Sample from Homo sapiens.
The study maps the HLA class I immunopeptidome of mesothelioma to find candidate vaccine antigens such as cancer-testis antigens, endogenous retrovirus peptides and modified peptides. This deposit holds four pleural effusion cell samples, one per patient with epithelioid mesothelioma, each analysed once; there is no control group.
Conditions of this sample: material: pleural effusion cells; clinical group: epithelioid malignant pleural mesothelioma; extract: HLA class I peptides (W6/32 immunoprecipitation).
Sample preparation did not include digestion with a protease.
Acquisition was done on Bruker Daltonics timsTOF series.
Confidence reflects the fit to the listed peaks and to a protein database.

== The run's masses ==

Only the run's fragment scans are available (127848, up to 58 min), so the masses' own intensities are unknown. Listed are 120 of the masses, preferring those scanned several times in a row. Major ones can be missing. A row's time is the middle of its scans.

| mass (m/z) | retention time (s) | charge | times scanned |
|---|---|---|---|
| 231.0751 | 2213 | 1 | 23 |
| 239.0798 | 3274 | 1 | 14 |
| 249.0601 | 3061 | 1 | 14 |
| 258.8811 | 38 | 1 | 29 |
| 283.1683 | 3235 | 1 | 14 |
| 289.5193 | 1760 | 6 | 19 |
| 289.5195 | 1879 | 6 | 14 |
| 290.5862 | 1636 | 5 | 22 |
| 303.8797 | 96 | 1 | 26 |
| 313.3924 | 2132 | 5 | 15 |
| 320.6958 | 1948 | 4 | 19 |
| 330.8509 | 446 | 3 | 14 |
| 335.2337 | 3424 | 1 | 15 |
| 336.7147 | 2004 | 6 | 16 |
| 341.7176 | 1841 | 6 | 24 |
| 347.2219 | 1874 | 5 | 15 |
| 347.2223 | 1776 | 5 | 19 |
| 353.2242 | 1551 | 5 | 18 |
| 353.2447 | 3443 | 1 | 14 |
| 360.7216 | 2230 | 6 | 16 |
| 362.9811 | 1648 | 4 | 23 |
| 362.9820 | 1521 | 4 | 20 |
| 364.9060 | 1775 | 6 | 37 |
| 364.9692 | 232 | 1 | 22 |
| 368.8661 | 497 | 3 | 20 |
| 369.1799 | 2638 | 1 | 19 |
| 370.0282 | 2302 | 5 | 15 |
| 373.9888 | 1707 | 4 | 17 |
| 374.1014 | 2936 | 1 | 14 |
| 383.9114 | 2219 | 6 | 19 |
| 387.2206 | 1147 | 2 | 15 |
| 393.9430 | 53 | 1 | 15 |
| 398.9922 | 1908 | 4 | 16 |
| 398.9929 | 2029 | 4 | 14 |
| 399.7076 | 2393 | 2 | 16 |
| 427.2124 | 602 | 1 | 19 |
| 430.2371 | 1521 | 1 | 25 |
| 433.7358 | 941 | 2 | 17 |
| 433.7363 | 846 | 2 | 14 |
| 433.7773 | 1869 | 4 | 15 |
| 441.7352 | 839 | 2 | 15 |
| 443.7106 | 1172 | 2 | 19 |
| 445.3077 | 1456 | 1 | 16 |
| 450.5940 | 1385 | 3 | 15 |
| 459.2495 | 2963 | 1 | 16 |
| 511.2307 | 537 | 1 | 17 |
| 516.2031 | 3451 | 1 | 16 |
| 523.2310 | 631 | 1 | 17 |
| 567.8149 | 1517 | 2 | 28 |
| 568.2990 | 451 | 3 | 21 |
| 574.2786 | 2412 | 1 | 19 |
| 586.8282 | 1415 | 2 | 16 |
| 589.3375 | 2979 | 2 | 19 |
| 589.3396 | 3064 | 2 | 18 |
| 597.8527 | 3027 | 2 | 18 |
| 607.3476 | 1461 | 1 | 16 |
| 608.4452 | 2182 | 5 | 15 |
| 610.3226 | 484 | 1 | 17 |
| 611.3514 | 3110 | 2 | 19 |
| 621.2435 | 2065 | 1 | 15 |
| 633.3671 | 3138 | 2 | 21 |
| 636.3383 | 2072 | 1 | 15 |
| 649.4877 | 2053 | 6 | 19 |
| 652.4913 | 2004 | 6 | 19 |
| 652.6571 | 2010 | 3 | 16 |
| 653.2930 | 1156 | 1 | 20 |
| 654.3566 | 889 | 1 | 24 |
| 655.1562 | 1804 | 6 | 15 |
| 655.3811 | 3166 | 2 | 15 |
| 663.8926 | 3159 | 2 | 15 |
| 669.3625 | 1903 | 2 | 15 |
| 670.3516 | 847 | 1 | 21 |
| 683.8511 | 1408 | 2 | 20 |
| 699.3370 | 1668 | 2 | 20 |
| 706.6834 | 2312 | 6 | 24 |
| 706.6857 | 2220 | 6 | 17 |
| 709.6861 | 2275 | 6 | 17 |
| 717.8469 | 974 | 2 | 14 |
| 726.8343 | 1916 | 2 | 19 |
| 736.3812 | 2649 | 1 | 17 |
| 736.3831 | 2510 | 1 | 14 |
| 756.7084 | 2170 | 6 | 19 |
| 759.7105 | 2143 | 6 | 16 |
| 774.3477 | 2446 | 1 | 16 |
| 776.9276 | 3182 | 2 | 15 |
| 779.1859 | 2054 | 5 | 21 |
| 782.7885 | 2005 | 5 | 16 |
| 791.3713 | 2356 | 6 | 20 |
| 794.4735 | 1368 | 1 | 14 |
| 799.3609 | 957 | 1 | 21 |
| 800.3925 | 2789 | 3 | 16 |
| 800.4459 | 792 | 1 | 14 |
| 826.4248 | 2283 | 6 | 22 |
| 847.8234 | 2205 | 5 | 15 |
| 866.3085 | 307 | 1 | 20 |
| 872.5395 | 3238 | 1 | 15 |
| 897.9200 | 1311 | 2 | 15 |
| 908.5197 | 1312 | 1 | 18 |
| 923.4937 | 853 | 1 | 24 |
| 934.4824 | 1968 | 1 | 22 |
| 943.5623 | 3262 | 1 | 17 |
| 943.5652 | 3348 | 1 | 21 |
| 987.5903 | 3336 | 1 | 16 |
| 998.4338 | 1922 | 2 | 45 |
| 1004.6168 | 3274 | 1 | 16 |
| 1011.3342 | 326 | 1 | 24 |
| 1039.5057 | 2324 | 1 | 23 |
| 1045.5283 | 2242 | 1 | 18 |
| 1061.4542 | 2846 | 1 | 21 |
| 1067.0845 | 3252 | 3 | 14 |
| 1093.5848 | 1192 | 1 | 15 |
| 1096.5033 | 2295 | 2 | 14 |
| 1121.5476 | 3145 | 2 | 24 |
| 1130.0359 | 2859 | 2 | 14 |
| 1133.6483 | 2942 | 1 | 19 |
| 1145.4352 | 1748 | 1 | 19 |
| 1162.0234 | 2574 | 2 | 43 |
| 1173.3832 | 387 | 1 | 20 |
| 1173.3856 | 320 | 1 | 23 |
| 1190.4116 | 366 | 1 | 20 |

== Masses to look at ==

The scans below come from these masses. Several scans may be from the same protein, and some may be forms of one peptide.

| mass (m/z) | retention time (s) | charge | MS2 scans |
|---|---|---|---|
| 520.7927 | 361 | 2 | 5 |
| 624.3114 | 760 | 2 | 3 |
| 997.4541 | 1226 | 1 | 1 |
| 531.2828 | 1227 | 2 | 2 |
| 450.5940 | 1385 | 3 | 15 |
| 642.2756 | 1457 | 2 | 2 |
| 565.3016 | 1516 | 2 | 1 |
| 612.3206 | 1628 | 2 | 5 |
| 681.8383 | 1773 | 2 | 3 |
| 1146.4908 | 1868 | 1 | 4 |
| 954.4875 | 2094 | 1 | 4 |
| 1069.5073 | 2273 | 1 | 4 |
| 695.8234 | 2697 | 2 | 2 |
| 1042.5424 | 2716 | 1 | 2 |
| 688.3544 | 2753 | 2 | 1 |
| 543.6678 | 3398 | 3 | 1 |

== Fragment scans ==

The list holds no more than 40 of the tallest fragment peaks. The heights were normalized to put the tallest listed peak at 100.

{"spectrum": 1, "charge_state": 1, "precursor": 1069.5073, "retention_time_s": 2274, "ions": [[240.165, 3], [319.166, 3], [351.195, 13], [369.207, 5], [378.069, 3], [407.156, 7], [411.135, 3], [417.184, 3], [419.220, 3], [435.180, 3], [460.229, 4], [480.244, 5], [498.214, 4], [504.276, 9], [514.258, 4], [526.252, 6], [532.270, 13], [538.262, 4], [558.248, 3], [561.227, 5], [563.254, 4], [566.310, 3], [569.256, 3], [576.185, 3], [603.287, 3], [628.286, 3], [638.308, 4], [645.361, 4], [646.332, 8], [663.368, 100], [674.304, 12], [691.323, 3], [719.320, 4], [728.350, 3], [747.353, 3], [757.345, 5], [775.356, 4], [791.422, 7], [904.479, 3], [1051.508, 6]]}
Match: DYQPGITYI
Conf.: very strong
Other possibilities: n/a
Protein: Protein argonaute-1 (AGO1, Q9UL18) (or a close relative)
Fragment ions: 566.310 [y5]; 663.368 [y6]; 791.422 [y7]; 407.156 [b3]; 561.227 [b5]; 674.304 [b6]; 775.356 [b7]; 645.361 [y6-H2O]; 757.345 [b7-H2O]; 747.353 [a7]; 1051.508 [parent-H2O]; 369.207 [internal PGIT]; 532.270 [internal PGITY]

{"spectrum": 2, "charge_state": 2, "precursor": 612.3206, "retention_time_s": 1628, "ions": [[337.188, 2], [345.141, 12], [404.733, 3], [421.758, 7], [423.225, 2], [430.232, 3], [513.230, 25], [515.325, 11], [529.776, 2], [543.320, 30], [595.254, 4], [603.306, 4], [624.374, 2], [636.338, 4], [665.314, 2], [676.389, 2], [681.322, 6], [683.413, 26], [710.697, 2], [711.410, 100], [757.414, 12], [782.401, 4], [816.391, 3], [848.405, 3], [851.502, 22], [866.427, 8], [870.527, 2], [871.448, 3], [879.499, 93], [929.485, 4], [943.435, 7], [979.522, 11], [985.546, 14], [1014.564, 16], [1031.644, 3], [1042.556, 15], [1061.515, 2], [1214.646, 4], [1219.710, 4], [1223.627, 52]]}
Match: RSVSIPAPAYY
Conf.: very strong
Other possibilities: n/a
Protein: Protein argonaute-1 (AGO1, Q9UL18) (or a close relative)
Fragment ions: 345.141 [y2]; 513.230 [y4]; 681.322 [y6]; 430.232 [b4]; 543.320 [b5]; 711.410 [b7]; 404.733 [b8^2]; 879.499 [b9]; 1042.556 [b10]; 515.325 [a5]; 683.413 [a7]; 851.502 [a9]; 1014.564 [a10]; 603.306 [parent-H2O^2]; 1223.627 [parent]; 337.188 [internal PAPA]

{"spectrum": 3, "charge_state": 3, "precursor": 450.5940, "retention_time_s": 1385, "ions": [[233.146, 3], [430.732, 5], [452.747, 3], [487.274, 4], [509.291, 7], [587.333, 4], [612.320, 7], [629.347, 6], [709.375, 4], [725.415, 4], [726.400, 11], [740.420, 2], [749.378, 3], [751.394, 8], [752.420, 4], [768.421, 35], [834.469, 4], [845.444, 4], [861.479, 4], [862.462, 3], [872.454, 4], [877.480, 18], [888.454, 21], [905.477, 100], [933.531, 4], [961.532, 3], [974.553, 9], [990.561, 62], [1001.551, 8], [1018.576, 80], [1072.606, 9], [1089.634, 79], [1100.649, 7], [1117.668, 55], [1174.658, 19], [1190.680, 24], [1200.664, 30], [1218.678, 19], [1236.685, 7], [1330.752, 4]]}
Match: RPPFNRHIVTL
Conf.: very strong
Other possibilities: n/a
Protein: 3 beta-hydroxysteroid dehydrogenase/Delta 5-->4-isomerase type 1 (HSD3B1, P14060)
Fragment ions: 233.146 [y2]; 612.320 [b5]; 768.421 [b6]; 905.477 [b7]; 1018.576 [b8]; 1218.678 [b10]; 751.394 [b6-NH3]; 888.454 [b7-NH3]; 1200.664 [b10-H2O]; 740.420 [a6]; 877.480 [a7]; 990.561 [a8]; 1190.680 [a10]; 749.378 [internal PPFNRH]

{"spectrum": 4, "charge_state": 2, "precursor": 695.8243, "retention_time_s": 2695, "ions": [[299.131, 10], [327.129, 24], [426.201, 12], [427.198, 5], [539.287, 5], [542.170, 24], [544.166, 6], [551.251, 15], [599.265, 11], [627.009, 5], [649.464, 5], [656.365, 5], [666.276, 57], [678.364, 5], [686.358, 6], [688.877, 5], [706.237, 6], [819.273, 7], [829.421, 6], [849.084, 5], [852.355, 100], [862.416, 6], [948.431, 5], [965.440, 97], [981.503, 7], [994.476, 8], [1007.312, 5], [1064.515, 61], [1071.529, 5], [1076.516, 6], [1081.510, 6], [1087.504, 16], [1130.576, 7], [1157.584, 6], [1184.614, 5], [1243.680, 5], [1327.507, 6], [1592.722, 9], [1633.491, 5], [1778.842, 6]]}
Match: YYVLWDDNRF
Conf.: very strong
Other possibilities: n/a
Protein: Protein argonaute-1 (AGO1, Q9UL18)
Fragment ions: 551.251 [y4]; 666.276 [y5]; 852.355 [y6]; 965.440 [y7]; 1064.515 [y8]; 327.129 [b2]; 426.201 [b3]; 539.287 [b4]; 948.431 [y7-NH3]; 299.131 [a2]; 427.198 [b3+i]

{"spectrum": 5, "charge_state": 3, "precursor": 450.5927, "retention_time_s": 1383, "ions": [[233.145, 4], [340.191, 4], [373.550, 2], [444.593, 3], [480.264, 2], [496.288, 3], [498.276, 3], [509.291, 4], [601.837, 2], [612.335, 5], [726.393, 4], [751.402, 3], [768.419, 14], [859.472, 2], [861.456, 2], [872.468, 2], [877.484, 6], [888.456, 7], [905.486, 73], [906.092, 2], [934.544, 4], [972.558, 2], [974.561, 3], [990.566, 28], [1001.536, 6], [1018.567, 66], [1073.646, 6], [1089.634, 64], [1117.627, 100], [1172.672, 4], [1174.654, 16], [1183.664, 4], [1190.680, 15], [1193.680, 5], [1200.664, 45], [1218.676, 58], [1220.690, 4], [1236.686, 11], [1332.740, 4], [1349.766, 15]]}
The same precursor as scan 3 and at about the same time. Recurring here: that scan's b5, b6, b7, b8, b10 and y2.
Match: RPPFNRHIVTL
Conf.: very strong
Other possibilities: n/a
Protein: 3 beta-hydroxysteroid dehydrogenase/Delta 5-->4-isomerase type 1 (HSD3B1, P14060)
Fragment ions: 233.145 [y2]; 1193.680 [y10]; 498.276 [b4]; 612.335 [b5]; 768.419 [b6]; 905.486 [b7]; 1018.567 [b8]; 1117.627 [b9]; 1218.676 [b10]; 480.264 [b4-H2O]; 751.402 [b6-NH3]; 888.456 [b7-NH3]; 1001.536 [b8-NH3]; 1200.664 [b10-H2O]; 877.484 [a7]; 990.566 [a8]; 1089.634 [a9]; 1190.680 [a10]; 444.593 [parent-H2O^3]; 1349.766 [parent]

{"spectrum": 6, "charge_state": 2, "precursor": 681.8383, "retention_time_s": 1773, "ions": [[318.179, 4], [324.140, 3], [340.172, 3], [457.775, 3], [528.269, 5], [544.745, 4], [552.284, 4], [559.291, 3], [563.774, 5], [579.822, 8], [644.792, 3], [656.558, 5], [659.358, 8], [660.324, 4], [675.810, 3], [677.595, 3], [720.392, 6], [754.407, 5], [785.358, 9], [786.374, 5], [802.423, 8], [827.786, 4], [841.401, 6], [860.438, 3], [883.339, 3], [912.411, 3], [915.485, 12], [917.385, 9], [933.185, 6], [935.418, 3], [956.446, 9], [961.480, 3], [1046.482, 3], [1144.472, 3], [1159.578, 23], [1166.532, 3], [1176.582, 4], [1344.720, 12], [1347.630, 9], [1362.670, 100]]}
Match: NEGEKEVMKLW
Conf.: strong
Other possibilities: n/a
Protein: Polycomb protein SUZ12 (SUZ12, Q15022)
Fragment ions: 318.179 [y2]; 786.374 [b7]; 917.385 [b8]; 659.358 [y5-NH3]; 915.485 [y7-H2O]; 1362.670 [parent]

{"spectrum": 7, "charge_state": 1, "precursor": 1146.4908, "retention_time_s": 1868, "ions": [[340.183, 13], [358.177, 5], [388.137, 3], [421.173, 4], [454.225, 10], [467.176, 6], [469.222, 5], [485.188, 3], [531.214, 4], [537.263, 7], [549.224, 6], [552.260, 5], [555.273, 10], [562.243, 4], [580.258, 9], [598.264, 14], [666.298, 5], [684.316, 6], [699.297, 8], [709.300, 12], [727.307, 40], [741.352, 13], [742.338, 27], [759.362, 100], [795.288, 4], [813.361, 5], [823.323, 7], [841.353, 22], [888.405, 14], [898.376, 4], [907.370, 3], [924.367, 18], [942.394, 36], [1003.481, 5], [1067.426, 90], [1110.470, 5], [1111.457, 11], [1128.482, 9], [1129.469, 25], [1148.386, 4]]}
Match: EEEPLENTW
Conf.: very strong
Other possibilities: n/a
Protein: 3 beta-hydroxysteroid dehydrogenase/Delta 5-->4-isomerase type 1 (HSD3B1, P14060) (or a close relative)
Fragment ions: 549.224 [y4]; 759.362 [y6]; 888.405 [y7]; 388.137 [b3]; 485.188 [b4]; 598.264 [b5]; 727.307 [b6]; 841.353 [b7]; 942.394 [b8]; 531.214 [y4-H2O]; 741.352 [y6-H2O]; 742.338 [y6-NH3]; 467.176 [b4-H2O]; 580.258 [b5-H2O]; 709.300 [b6-H2O]; 823.323 [b7-H2O]; 924.367 [b8-H2O]; 813.361 [a7]; 1128.482 [parent-H2O]; 1129.469 [parent-NH3]; 340.183 [internal EPL]; 454.225 [internal PLEN]; 469.222 [internal EEPL]; 555.273 [internal PLENT]

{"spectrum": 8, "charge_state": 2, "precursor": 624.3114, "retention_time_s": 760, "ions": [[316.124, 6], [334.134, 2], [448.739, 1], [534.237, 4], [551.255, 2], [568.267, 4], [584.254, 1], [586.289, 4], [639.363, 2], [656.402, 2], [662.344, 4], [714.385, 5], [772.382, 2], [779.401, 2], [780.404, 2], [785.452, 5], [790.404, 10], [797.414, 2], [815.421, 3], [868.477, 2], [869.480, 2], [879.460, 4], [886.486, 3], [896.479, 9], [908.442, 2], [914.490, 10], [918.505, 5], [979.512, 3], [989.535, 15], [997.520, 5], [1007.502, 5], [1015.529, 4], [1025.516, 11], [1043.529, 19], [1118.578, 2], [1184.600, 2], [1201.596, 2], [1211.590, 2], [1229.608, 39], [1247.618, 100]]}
Match: EEAKQKTVEW
Conf.: very strong
Other possibilities: n/a
Protein: 3 beta-hydroxysteroid dehydrogenase/Delta 5-->4-isomerase type 1 (HSD3B1, P14060) (or a close relative)
Fragment ions: 334.134 [y2]; 662.344 [y5]; 790.404 [y6]; 918.505 [y7]; 989.535 [y8]; 1118.578 [y9]; 586.289 [b5]; 714.385 [b6]; 815.421 [b7]; 914.490 [b8]; 1043.529 [b9]; 316.124 [y2-H2O]; 772.382 [y6-H2O]; 568.267 [b5-H2O]; 797.414 [b7-H2O]; 896.479 [b8-H2O]; 448.739 [b8-H2O^2]; 1025.516 [b9-H2O]; 886.486 [a8]; 1015.529 [a9]; 1247.618 [parent]

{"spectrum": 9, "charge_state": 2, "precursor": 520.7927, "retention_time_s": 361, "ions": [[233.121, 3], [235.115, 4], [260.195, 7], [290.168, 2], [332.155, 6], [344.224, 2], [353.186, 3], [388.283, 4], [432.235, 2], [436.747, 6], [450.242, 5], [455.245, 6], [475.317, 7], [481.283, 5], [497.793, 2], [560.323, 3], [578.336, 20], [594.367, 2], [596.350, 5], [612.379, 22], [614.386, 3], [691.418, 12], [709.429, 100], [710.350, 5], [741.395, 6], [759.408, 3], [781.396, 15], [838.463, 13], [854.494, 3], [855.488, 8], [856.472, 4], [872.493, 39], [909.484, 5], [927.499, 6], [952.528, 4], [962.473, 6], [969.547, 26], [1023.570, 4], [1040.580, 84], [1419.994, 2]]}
Match: APYPHSKKL
Conf.: very strong
Other possibilities: n/a
Protein: 3 beta-hydroxysteroid dehydrogenase/Delta 5-->4-isomerase type 1 (HSD3B1, P14060)
Fragment ions: 260.195 [y2]; 388.283 [y3]; 475.317 [y4]; 612.379 [y5]; 709.429 [y6]; 872.493 [y7]; 436.747 [y7^2]; 969.547 [y8]; 332.155 [b3]; 781.396 [b7]; 909.484 [b8]; 455.245 [b8^2]; 594.367 [y5-H2O]; 691.418 [y6-H2O]; 854.494 [y7-H2O]; 952.528 [y8-NH3]; 1040.580 [parent]; 235.115 [internal PH]; 344.224 [internal SKK]; 353.186 [internal HSK]; 450.242 [internal PHSK]; 481.283 [internal HSKK]; 578.336 [internal PHSKK]; 710.350 [internal PYPHSK]

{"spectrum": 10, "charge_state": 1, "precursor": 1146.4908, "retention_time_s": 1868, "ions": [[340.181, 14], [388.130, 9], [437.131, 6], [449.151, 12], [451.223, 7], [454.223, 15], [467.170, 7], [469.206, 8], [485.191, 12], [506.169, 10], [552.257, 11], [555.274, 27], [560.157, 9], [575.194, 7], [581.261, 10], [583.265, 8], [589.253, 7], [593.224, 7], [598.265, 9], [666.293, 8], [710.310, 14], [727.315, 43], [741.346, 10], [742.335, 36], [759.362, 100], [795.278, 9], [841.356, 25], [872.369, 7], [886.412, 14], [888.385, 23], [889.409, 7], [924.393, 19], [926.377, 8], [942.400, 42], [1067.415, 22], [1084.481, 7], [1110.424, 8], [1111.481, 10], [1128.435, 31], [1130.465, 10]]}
Same precursor as scan 7 and at about the same time. Shared peaks include that scan's b3, b4, b5, b6, b7, b8, y6 and y7.
Match: EEEPLENTW
Conf.: very strong
Other possibilities: n/a
Protein: 3 beta-hydroxysteroid dehydrogenase/Delta 5-->4-isomerase type 1 (HSD3B1, P14060) (or a close relative)
Fragment ions: 759.362 [y6]; 888.385 [y7]; 388.130 [b3]; 485.191 [b4]; 598.265 [b5]; 727.315 [b6]; 841.356 [b7]; 942.400 [b8]; 741.346 [y6-H2O]; 742.335 [y6-NH3]; 467.170 [b4-H2O]; 924.393 [b8-H2O]; 1128.435 [parent-H2O]; 340.181 [internal EPL]; 454.223 [internal PLEN]; 555.274 [internal PLENT]

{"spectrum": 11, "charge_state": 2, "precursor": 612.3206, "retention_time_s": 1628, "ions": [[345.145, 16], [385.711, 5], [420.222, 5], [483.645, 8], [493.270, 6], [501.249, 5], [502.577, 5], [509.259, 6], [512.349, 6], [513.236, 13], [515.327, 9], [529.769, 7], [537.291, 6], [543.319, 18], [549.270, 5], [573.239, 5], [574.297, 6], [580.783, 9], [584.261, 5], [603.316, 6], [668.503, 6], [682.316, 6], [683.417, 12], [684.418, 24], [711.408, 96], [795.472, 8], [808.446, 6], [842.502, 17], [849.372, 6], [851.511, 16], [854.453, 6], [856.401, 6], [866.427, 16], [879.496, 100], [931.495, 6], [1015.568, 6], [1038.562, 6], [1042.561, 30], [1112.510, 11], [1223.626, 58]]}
Same precursor as scan 2 and at about the same time. Recurring here: that scan's b5, b7, b9, b10, y2 and y4.
Match: RSVSIPAPAYY
Conf.: very strong
Other possibilities: n/a
Protein: Protein argonaute-1 (AGO1, Q9UL18) (or a close relative)
Fragment ions: 345.145 [y2]; 513.236 [y4]; 584.261 [y5]; 543.319 [b5]; 711.408 [b7]; 808.446 [b8]; 879.496 [b9]; 1042.561 [b10]; 515.327 [a5]; 683.417 [a7]; 851.511 [a9]; 603.316 [parent-H2O^2]; 1223.626 [parent]

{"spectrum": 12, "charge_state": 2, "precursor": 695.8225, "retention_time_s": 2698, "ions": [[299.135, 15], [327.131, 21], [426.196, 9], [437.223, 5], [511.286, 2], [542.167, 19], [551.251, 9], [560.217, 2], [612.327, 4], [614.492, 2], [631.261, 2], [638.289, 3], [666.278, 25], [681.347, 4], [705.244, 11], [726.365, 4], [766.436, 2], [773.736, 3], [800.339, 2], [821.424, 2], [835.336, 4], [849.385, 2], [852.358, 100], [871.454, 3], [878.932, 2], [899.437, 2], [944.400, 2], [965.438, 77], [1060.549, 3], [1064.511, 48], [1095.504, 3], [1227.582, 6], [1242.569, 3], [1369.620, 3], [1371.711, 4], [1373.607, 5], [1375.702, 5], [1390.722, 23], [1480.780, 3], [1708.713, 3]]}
The same precursor as scan 4 and at about the same time. Recurring here: scan 4's b2, b3, y4, y5, y6, y7 and y8.
Match: YYVLWDDNRF
Conf.: very strong
Other possibilities: n/a
Protein: Protein argonaute-1 (AGO1, Q9UL18)
Fragment ions: 551.251 [y4]; 666.278 [y5]; 852.358 [y6]; 965.438 [y7]; 1064.511 [y8]; 1227.582 [y9]; 327.131 [b2]; 426.196 [b3]; 835.336 [y6-NH3]; 299.135 [a2]

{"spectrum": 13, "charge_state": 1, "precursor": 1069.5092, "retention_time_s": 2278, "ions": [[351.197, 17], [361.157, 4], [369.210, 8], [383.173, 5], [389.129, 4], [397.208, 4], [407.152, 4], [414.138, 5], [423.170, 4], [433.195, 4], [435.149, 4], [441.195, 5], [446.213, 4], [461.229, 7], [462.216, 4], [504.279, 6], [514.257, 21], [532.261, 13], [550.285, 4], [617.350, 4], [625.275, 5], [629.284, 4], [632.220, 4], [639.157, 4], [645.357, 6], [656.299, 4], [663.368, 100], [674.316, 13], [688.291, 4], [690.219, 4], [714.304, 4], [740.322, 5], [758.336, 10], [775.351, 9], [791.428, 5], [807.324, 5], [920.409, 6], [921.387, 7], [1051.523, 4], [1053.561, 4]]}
Same precursor as scan 1 and at about the same time. Recurring here: that scan's b3, b6, b7, y6 and y7.
Match: DYQPGITYI
Conf.: very strong
Other possibilities: n/a
Protein: Protein argonaute-1 (AGO1, Q9UL18) (or a close relative)
Fragment ions: 663.368 [y6]; 791.428 [y7]; 407.152 [b3]; 674.316 [b6]; 775.351 [b7]; 645.357 [y6-H2O]; 656.299 [b6-H2O]; 758.336 [b7-NH3]; 920.409 [b8-H2O]; 921.387 [b8-NH3]; 1051.523 [parent-H2O]; 369.210 [internal PGIT]

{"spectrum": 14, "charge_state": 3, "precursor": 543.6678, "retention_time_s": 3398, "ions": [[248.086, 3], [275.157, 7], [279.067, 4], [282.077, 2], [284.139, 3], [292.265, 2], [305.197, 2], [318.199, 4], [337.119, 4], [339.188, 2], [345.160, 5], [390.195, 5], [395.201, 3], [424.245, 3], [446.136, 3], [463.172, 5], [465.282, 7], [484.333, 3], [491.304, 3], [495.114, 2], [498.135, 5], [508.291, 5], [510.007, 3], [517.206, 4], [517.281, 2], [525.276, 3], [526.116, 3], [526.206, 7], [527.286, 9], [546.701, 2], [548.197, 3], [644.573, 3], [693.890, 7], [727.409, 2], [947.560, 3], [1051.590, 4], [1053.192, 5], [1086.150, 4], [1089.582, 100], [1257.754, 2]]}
Match: no confident match

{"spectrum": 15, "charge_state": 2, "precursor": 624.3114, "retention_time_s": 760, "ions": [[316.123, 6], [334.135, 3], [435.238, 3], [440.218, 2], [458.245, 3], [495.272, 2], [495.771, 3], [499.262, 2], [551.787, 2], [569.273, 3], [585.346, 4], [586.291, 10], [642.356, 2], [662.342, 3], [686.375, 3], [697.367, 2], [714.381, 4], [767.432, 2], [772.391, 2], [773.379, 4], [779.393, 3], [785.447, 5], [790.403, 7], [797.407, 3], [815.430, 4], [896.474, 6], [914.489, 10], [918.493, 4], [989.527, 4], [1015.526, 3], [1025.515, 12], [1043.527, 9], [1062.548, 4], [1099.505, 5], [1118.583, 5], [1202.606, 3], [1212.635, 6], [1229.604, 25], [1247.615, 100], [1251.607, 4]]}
Same precursor as scan 8 and at about the same time. Recurring here: that scan's b8, b9, y2, y5, y6, y7, y8 and y9.
Match: EEAKQKTVEW
Conf.: very strong
Other possibilities: n/a
Protein: 3 beta-hydroxysteroid dehydrogenase/Delta 5-->4-isomerase type 1 (HSD3B1, P14060) (or a close relative)
Fragment ions: 334.135 [y2]; 662.342 [y5]; 790.403 [y6]; 918.493 [y7]; 989.527 [y8]; 495.272 [y8^2]; 1118.583 [y9]; 586.291 [b5]; 714.381 [b6]; 815.430 [b7]; 914.489 [b8]; 1043.527 [b9]; 316.123 [y2-H2O]; 772.391 [y6-H2O]; 773.379 [y6-NH3]; 440.218 [b4-H2O]; 569.273 [b5-NH3]; 697.367 [b6-NH3]; 797.407 [b7-H2O]; 896.474 [b8-H2O]; 1025.515 [b9-H2O]; 686.375 [a6]; 1015.526 [a9]; 1247.615 [parent]

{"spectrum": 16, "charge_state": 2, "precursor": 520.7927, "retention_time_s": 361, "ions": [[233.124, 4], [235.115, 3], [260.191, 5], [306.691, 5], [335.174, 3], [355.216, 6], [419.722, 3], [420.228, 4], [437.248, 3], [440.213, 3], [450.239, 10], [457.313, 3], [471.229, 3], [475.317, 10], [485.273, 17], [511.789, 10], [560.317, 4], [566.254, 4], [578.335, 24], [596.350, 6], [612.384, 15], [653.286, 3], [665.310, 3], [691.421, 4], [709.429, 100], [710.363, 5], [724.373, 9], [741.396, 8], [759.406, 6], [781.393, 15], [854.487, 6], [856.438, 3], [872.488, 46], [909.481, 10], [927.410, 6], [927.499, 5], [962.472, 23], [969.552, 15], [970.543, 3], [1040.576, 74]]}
The same precursor as scan 9 and at about the same time. The peaks in common include scan 9's b7, b8, y2, y4, y5, y6, y7 and y8.
Match: APYPHSKKL
Conf.: very strong
Other possibilities: n/a
Protein: 3 beta-hydroxysteroid dehydrogenase/Delta 5-->4-isomerase type 1 (HSD3B1, P14060)
Fragment ions: 260.191 [y2]; 475.317 [y4]; 612.384 [y5]; 306.691 [y5^2]; 709.429 [y6]; 355.216 [y6^2]; 872.488 [y7]; 969.552 [y8]; 485.273 [y8^2]; 566.254 [b5]; 653.286 [b6]; 781.393 [b7]; 909.481 [b8]; 457.313 [y4-H2O]; 691.421 [y6-H2O]; 854.487 [y7-H2O]; 511.789 [parent-H2O^2]; 1040.576 [parent]; 235.115 [internal PH]; 450.239 [internal PHSK]; 578.335 [internal PHSKK]; 710.363 [internal PYPHSK]; 970.543 [y8+i]

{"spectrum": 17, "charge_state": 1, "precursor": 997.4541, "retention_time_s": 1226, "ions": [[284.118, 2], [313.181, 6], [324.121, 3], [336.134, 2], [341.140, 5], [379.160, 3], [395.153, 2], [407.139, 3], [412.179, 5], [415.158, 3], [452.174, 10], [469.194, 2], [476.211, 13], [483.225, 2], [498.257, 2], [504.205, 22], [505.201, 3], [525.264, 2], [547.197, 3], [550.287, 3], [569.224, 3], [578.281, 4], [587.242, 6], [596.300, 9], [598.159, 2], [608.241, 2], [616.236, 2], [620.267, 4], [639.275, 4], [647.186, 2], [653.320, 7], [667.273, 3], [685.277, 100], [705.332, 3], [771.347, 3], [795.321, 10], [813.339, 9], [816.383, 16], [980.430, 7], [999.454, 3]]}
Match: AIQPDAGYY
Conf.: very strong
Other possibilities: n/a
Protein: pre-mRNA 3' end processing protein WDR33 (WDR33, Q9C0J8)
Fragment ions: 685.277 [y6]; 813.339 [y7]; 313.181 [b3]; 525.264 [b5]; 596.300 [b6]; 653.320 [b7]; 816.383 [b8]; 667.273 [y6-H2O]; 795.321 [y7-H2O]; 980.430 [parent-NH3]; 284.118 [internal PDA]; 341.140 [internal QPD]; 412.179 [internal QPDA]; 504.205 [internal PDAGY]; 505.201 [internal PDAGY+i]

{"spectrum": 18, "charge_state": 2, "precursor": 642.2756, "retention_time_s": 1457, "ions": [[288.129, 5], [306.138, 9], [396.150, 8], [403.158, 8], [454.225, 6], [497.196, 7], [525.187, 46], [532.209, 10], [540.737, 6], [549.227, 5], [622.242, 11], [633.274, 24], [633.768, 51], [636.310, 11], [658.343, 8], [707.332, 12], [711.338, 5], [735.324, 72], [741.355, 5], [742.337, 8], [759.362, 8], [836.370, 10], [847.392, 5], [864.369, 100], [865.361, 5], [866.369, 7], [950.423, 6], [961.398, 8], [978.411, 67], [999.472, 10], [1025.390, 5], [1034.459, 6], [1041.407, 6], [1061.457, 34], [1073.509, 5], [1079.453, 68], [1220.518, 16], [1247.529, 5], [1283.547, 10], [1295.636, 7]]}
Against scan 7, this peptide measures about 137.05 Da heavier. Shared peaks include scan 7's y4 and y6. Moved by the same mass: that scan's b3 to 525.187 (b4 here), b4 to 622.242 (b5 here), b5 to 735.324 (b6 here), b6 to 864.369 (b7 here), b7 to 978.411 (b8 here).
Match: HEEEPLENTW
Conf.: very strong
Other possibilities: n/a
Protein: 3 beta-hydroxysteroid dehydrogenase/Delta 5-->4-isomerase type 1 (HSD3B1, P14060) (or a close relative)
Fragment ions: 306.138 [y2]; 549.227 [y4]; 759.362 [y6]; 396.150 [b3]; 525.187 [b4]; 622.242 [b5]; 735.324 [b6]; 864.369 [b7]; 978.411 [b8]; 1079.453 [b9]; 288.129 [y2-H2O]; 403.158 [y3-NH3]; 741.355 [y6-H2O]; 742.337 [y6-NH3]; 1061.457 [b9-H2O]; 497.196 [a4]; 707.332 [a6]; 836.370 [a7]; 950.423 [a8]; 633.274 [parent-H2O^2]; 633.768 [parent-NH3^2]; 1283.547 [parent]; 454.225 [internal PLEN]; 865.361 [b7+i]

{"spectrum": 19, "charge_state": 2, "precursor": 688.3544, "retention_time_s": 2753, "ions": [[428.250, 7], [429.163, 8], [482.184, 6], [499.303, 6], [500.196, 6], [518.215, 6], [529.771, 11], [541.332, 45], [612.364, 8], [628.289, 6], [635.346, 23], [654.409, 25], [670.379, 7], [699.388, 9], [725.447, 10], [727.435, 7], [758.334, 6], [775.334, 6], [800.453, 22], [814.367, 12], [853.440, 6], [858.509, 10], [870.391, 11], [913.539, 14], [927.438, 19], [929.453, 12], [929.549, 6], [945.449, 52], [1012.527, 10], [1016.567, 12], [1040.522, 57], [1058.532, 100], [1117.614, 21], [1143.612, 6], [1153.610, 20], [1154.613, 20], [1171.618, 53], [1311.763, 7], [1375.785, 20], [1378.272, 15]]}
Match: EETSAKEGLLLW
Conf.: very strong
Other possibilities: n/a
Protein: Alpha-actinin-4 (ACTN4, O43707) (or a close relative)
Fragment ions: 858.509 [y7]; 929.549 [y8]; 1016.567 [y9]; 1117.614 [y10]; 518.215 [b5]; 775.334 [b7]; 945.449 [b9]; 1058.532 [b10]; 529.771 [b10^2]; 1171.618 [b11]; 429.163 [b4-H2O]; 500.196 [b5-H2O]; 628.289 [b6-H2O]; 758.334 [b7-NH3]; 814.367 [b8-H2O]; 927.438 [b9-H2O]; 1040.522 [b10-H2O]; 1153.610 [b11-H2O]; 1154.613 [b11-NH3]; 1143.612 [a11]; 428.250 [internal KEGL]

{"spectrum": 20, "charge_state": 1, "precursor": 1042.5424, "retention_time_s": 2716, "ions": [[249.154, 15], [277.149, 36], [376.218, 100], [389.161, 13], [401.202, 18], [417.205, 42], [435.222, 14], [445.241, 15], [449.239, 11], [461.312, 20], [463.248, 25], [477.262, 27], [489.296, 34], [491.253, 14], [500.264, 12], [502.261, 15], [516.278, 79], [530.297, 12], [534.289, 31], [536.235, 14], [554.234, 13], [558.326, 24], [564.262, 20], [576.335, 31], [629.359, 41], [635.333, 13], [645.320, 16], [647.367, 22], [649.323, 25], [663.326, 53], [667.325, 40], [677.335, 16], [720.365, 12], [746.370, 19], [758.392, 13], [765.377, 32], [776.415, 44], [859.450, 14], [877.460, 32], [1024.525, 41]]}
Match: IYVISAETF
Conf.: very strong
Other possibilities: n/a
Protein: ATP synthase peripheral stalk subunit b, mitochondrial (ATP5PB, P24539)
Fragment ions: 554.234 [y5]; 667.325 [y6]; 277.149 [b2]; 376.218 [b3]; 489.296 [b4]; 576.335 [b5]; 647.367 [b6]; 776.415 [b7]; 877.460 [b8]; 536.235 [y5-H2O]; 649.323 [y6-H2O]; 558.326 [b5-H2O]; 629.359 [b6-H2O]; 758.392 [b7-H2O]; 859.450 [b8-H2O]; 249.154 [a2]; 461.312 [a4]; 1024.525 [parent-H2O]; 389.161 [internal SAET]; 401.202 [internal ISAE]; 463.248 [internal YVIS]

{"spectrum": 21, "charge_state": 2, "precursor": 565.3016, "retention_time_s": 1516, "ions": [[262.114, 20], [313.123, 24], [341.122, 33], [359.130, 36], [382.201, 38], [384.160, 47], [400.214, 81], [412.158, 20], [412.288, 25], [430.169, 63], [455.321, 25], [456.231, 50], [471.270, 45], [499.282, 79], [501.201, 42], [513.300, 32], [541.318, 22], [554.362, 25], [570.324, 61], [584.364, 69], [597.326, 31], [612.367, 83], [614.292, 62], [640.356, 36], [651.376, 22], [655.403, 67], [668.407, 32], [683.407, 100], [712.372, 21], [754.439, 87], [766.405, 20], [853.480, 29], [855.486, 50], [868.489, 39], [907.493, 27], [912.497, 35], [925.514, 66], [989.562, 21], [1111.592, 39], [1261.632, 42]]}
Match: AEKAVLAANGW
Conf.: very strong
Other possibilities: n/a
Protein: 3 beta-hydroxysteroid dehydrogenase/Delta 5-->4-isomerase type 1 (HSD3B1, P14060) (or a close relative)
Fragment ions: 262.114 [y2]; 400.214 [b4]; 499.282 [b5]; 612.367 [b6]; 683.407 [b7]; 754.439 [b8]; 868.489 [b9]; 925.514 [b10]; 359.130 [y3-NH3]; 430.169 [y4-NH3]; 501.201 [y5-NH3]; 614.292 [y6-NH3]; 912.497 [y9-NH3]; 382.201 [b4-H2O]; 907.493 [b10-H2O]; 584.364 [a6]; 655.403 [a7]; 412.288 [internal KAVL]

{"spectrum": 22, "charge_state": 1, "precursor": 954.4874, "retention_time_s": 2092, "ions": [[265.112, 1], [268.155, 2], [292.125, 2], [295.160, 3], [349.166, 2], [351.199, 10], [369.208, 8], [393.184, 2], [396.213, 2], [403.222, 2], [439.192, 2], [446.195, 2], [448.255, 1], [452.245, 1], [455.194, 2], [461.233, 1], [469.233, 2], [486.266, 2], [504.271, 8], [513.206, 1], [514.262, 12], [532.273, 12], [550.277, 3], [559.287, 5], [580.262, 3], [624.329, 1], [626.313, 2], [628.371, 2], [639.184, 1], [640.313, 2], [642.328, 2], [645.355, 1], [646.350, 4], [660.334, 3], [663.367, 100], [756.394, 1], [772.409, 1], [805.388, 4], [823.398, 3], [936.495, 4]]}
Relative to scan 1, this peptide measures about 115.02 Da lighter. Recurring here: scan 1's y6. Moved by the same mass: scan 1's b6 to 559.287 (b5 here), b7 to 660.334 (b6 here).
Match: YQPGITYI
Conf.: very strong
Other possibilities: n/a
Protein: Protein argonaute-1 (AGO1, Q9UL18) (or a close relative)
Fragment ions: 295.160 [y2]; 396.213 [y3]; 663.367 [y6]; 292.125 [b2]; 446.195 [b4]; 559.287 [b5]; 660.334 [b6]; 823.398 [b7]; 645.355 [y6-H2O]; 642.328 [b6-H2O]; 805.388 [b7-H2O]; 936.495 [parent-H2O]; 369.208 [internal PGIT]; 532.273 [internal PGITY]

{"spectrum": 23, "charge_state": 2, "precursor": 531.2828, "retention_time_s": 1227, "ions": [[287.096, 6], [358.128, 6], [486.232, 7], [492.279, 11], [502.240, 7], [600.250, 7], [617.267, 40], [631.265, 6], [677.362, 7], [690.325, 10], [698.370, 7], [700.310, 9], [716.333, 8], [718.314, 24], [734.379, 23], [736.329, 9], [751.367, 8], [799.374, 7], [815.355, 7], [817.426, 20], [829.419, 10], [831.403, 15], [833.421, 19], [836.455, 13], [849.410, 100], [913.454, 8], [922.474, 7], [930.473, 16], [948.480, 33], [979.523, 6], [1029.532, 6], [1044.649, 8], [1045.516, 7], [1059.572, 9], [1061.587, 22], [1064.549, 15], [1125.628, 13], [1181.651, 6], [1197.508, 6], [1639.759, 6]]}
Match: IVDGNAKMTL
Conf.: very strong
Other possibilities: n/a
Protein: Alpha-actinin-4 (ACTN4, O43707)
Fragment ions: 492.279 [y4]; 677.362 [y6]; 734.379 [y7]; 849.410 [y8]; 948.480 [y9]; 698.370 [b7]; 829.419 [b8]; 930.473 [b9]; 831.403 [y8-H2O]; 913.454 [b9-NH3]; 287.096 [internal DGN]; 358.128 [internal DGNA]

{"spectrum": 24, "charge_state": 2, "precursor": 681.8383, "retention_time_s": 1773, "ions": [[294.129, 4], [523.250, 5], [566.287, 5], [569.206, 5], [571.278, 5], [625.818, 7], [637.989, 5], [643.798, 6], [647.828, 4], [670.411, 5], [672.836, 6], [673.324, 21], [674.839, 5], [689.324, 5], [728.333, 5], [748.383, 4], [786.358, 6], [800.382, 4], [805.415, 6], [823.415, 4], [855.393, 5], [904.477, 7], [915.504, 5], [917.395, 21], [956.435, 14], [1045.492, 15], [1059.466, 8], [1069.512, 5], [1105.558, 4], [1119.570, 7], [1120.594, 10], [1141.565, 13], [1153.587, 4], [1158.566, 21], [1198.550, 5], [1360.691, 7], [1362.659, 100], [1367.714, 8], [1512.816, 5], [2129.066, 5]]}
Match: NEGEKEVMKLW
Conf.: very strong
Other possibilities: n/a
Protein: Polycomb protein SUZ12 (SUZ12, Q15022)
Fragment ions: 805.415 [y6]; 1119.570 [y9]; 786.358 [b7]; 917.395 [b8]; 1045.492 [b9]; 523.250 [b9^2]; 1158.566 [b10]; 915.504 [y7-H2O]; 1141.565 [b10-NH3]; 571.278 [b10-NH3^2]; 672.836 [parent-H2O^2]; 673.324 [parent-NH3^2]; 1362.659 [parent]

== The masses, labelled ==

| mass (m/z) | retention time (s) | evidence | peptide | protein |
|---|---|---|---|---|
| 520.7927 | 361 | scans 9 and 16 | APYPHSKKL | HSD3B1 |
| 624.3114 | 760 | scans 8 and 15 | EEAKQKTVEW | HSD3B1 (or a close relative) |
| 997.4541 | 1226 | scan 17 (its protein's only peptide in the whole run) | AIQPDAGYY | WDR33 (rests on one peptide) |
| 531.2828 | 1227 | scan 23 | IVDGNAKMTL | ACTN4 |
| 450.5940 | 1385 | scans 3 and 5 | RPPFNRHIVTL | HSD3B1 |
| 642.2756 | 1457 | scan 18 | HEEEPLENTW | HSD3B1 (or a close relative) |
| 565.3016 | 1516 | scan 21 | AEKAVLAANGW | HSD3B1 (or a close relative) |
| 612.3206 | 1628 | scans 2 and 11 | RSVSIPAPAYY | AGO1 (or a close relative) |
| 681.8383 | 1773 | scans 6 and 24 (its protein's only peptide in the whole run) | NEGEKEVMKLW | SUZ12 (rests on one peptide) |
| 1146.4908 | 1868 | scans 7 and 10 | EEEPLENTW | HSD3B1 (or a close relative) |
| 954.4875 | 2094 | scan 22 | YQPGITYI | AGO1 (or a close relative) |
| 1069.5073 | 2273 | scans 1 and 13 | DYQPGITYI | AGO1 (or a close relative) |
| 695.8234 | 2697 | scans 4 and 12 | YYVLWDDNRF | AGO1 |
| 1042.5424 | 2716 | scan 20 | IYVISAETF | ATP5PB |
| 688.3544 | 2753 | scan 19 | EETSAKEGLLLW | ACTN4 (or a close relative) |
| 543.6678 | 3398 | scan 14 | not assigned | - |

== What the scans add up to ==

- Scans 1, 2, 4, 11, 12, 13 and 22: 4 peptides of Protein argonaute-1 (AGO1, Q9UL18). These scans cover residues 695-703, 763-772 and 793-803 of its 857 residues. 3 of the peptides could also come from a close relative.
- Scans 3, 5, 7, 8, 9, 10, 15, 16, 18 and 21: 6 peptides of 3 beta-hydroxysteroid dehydrogenase/Delta 5-->4-isomerase type 1 (HSD3B1, P14060). These scans cover residues 142-151, 153-172, 312-322 and 347-356 of its 373 residues. 4 of the peptides could also come from a close relative.
- Scans 19 and 23: 2 peptides of Alpha-actinin-4 (ACTN4, O43707). These scans cover residues 134-143 and 161-172 of its 911 residues. 1 of the peptides could also come from a close relative.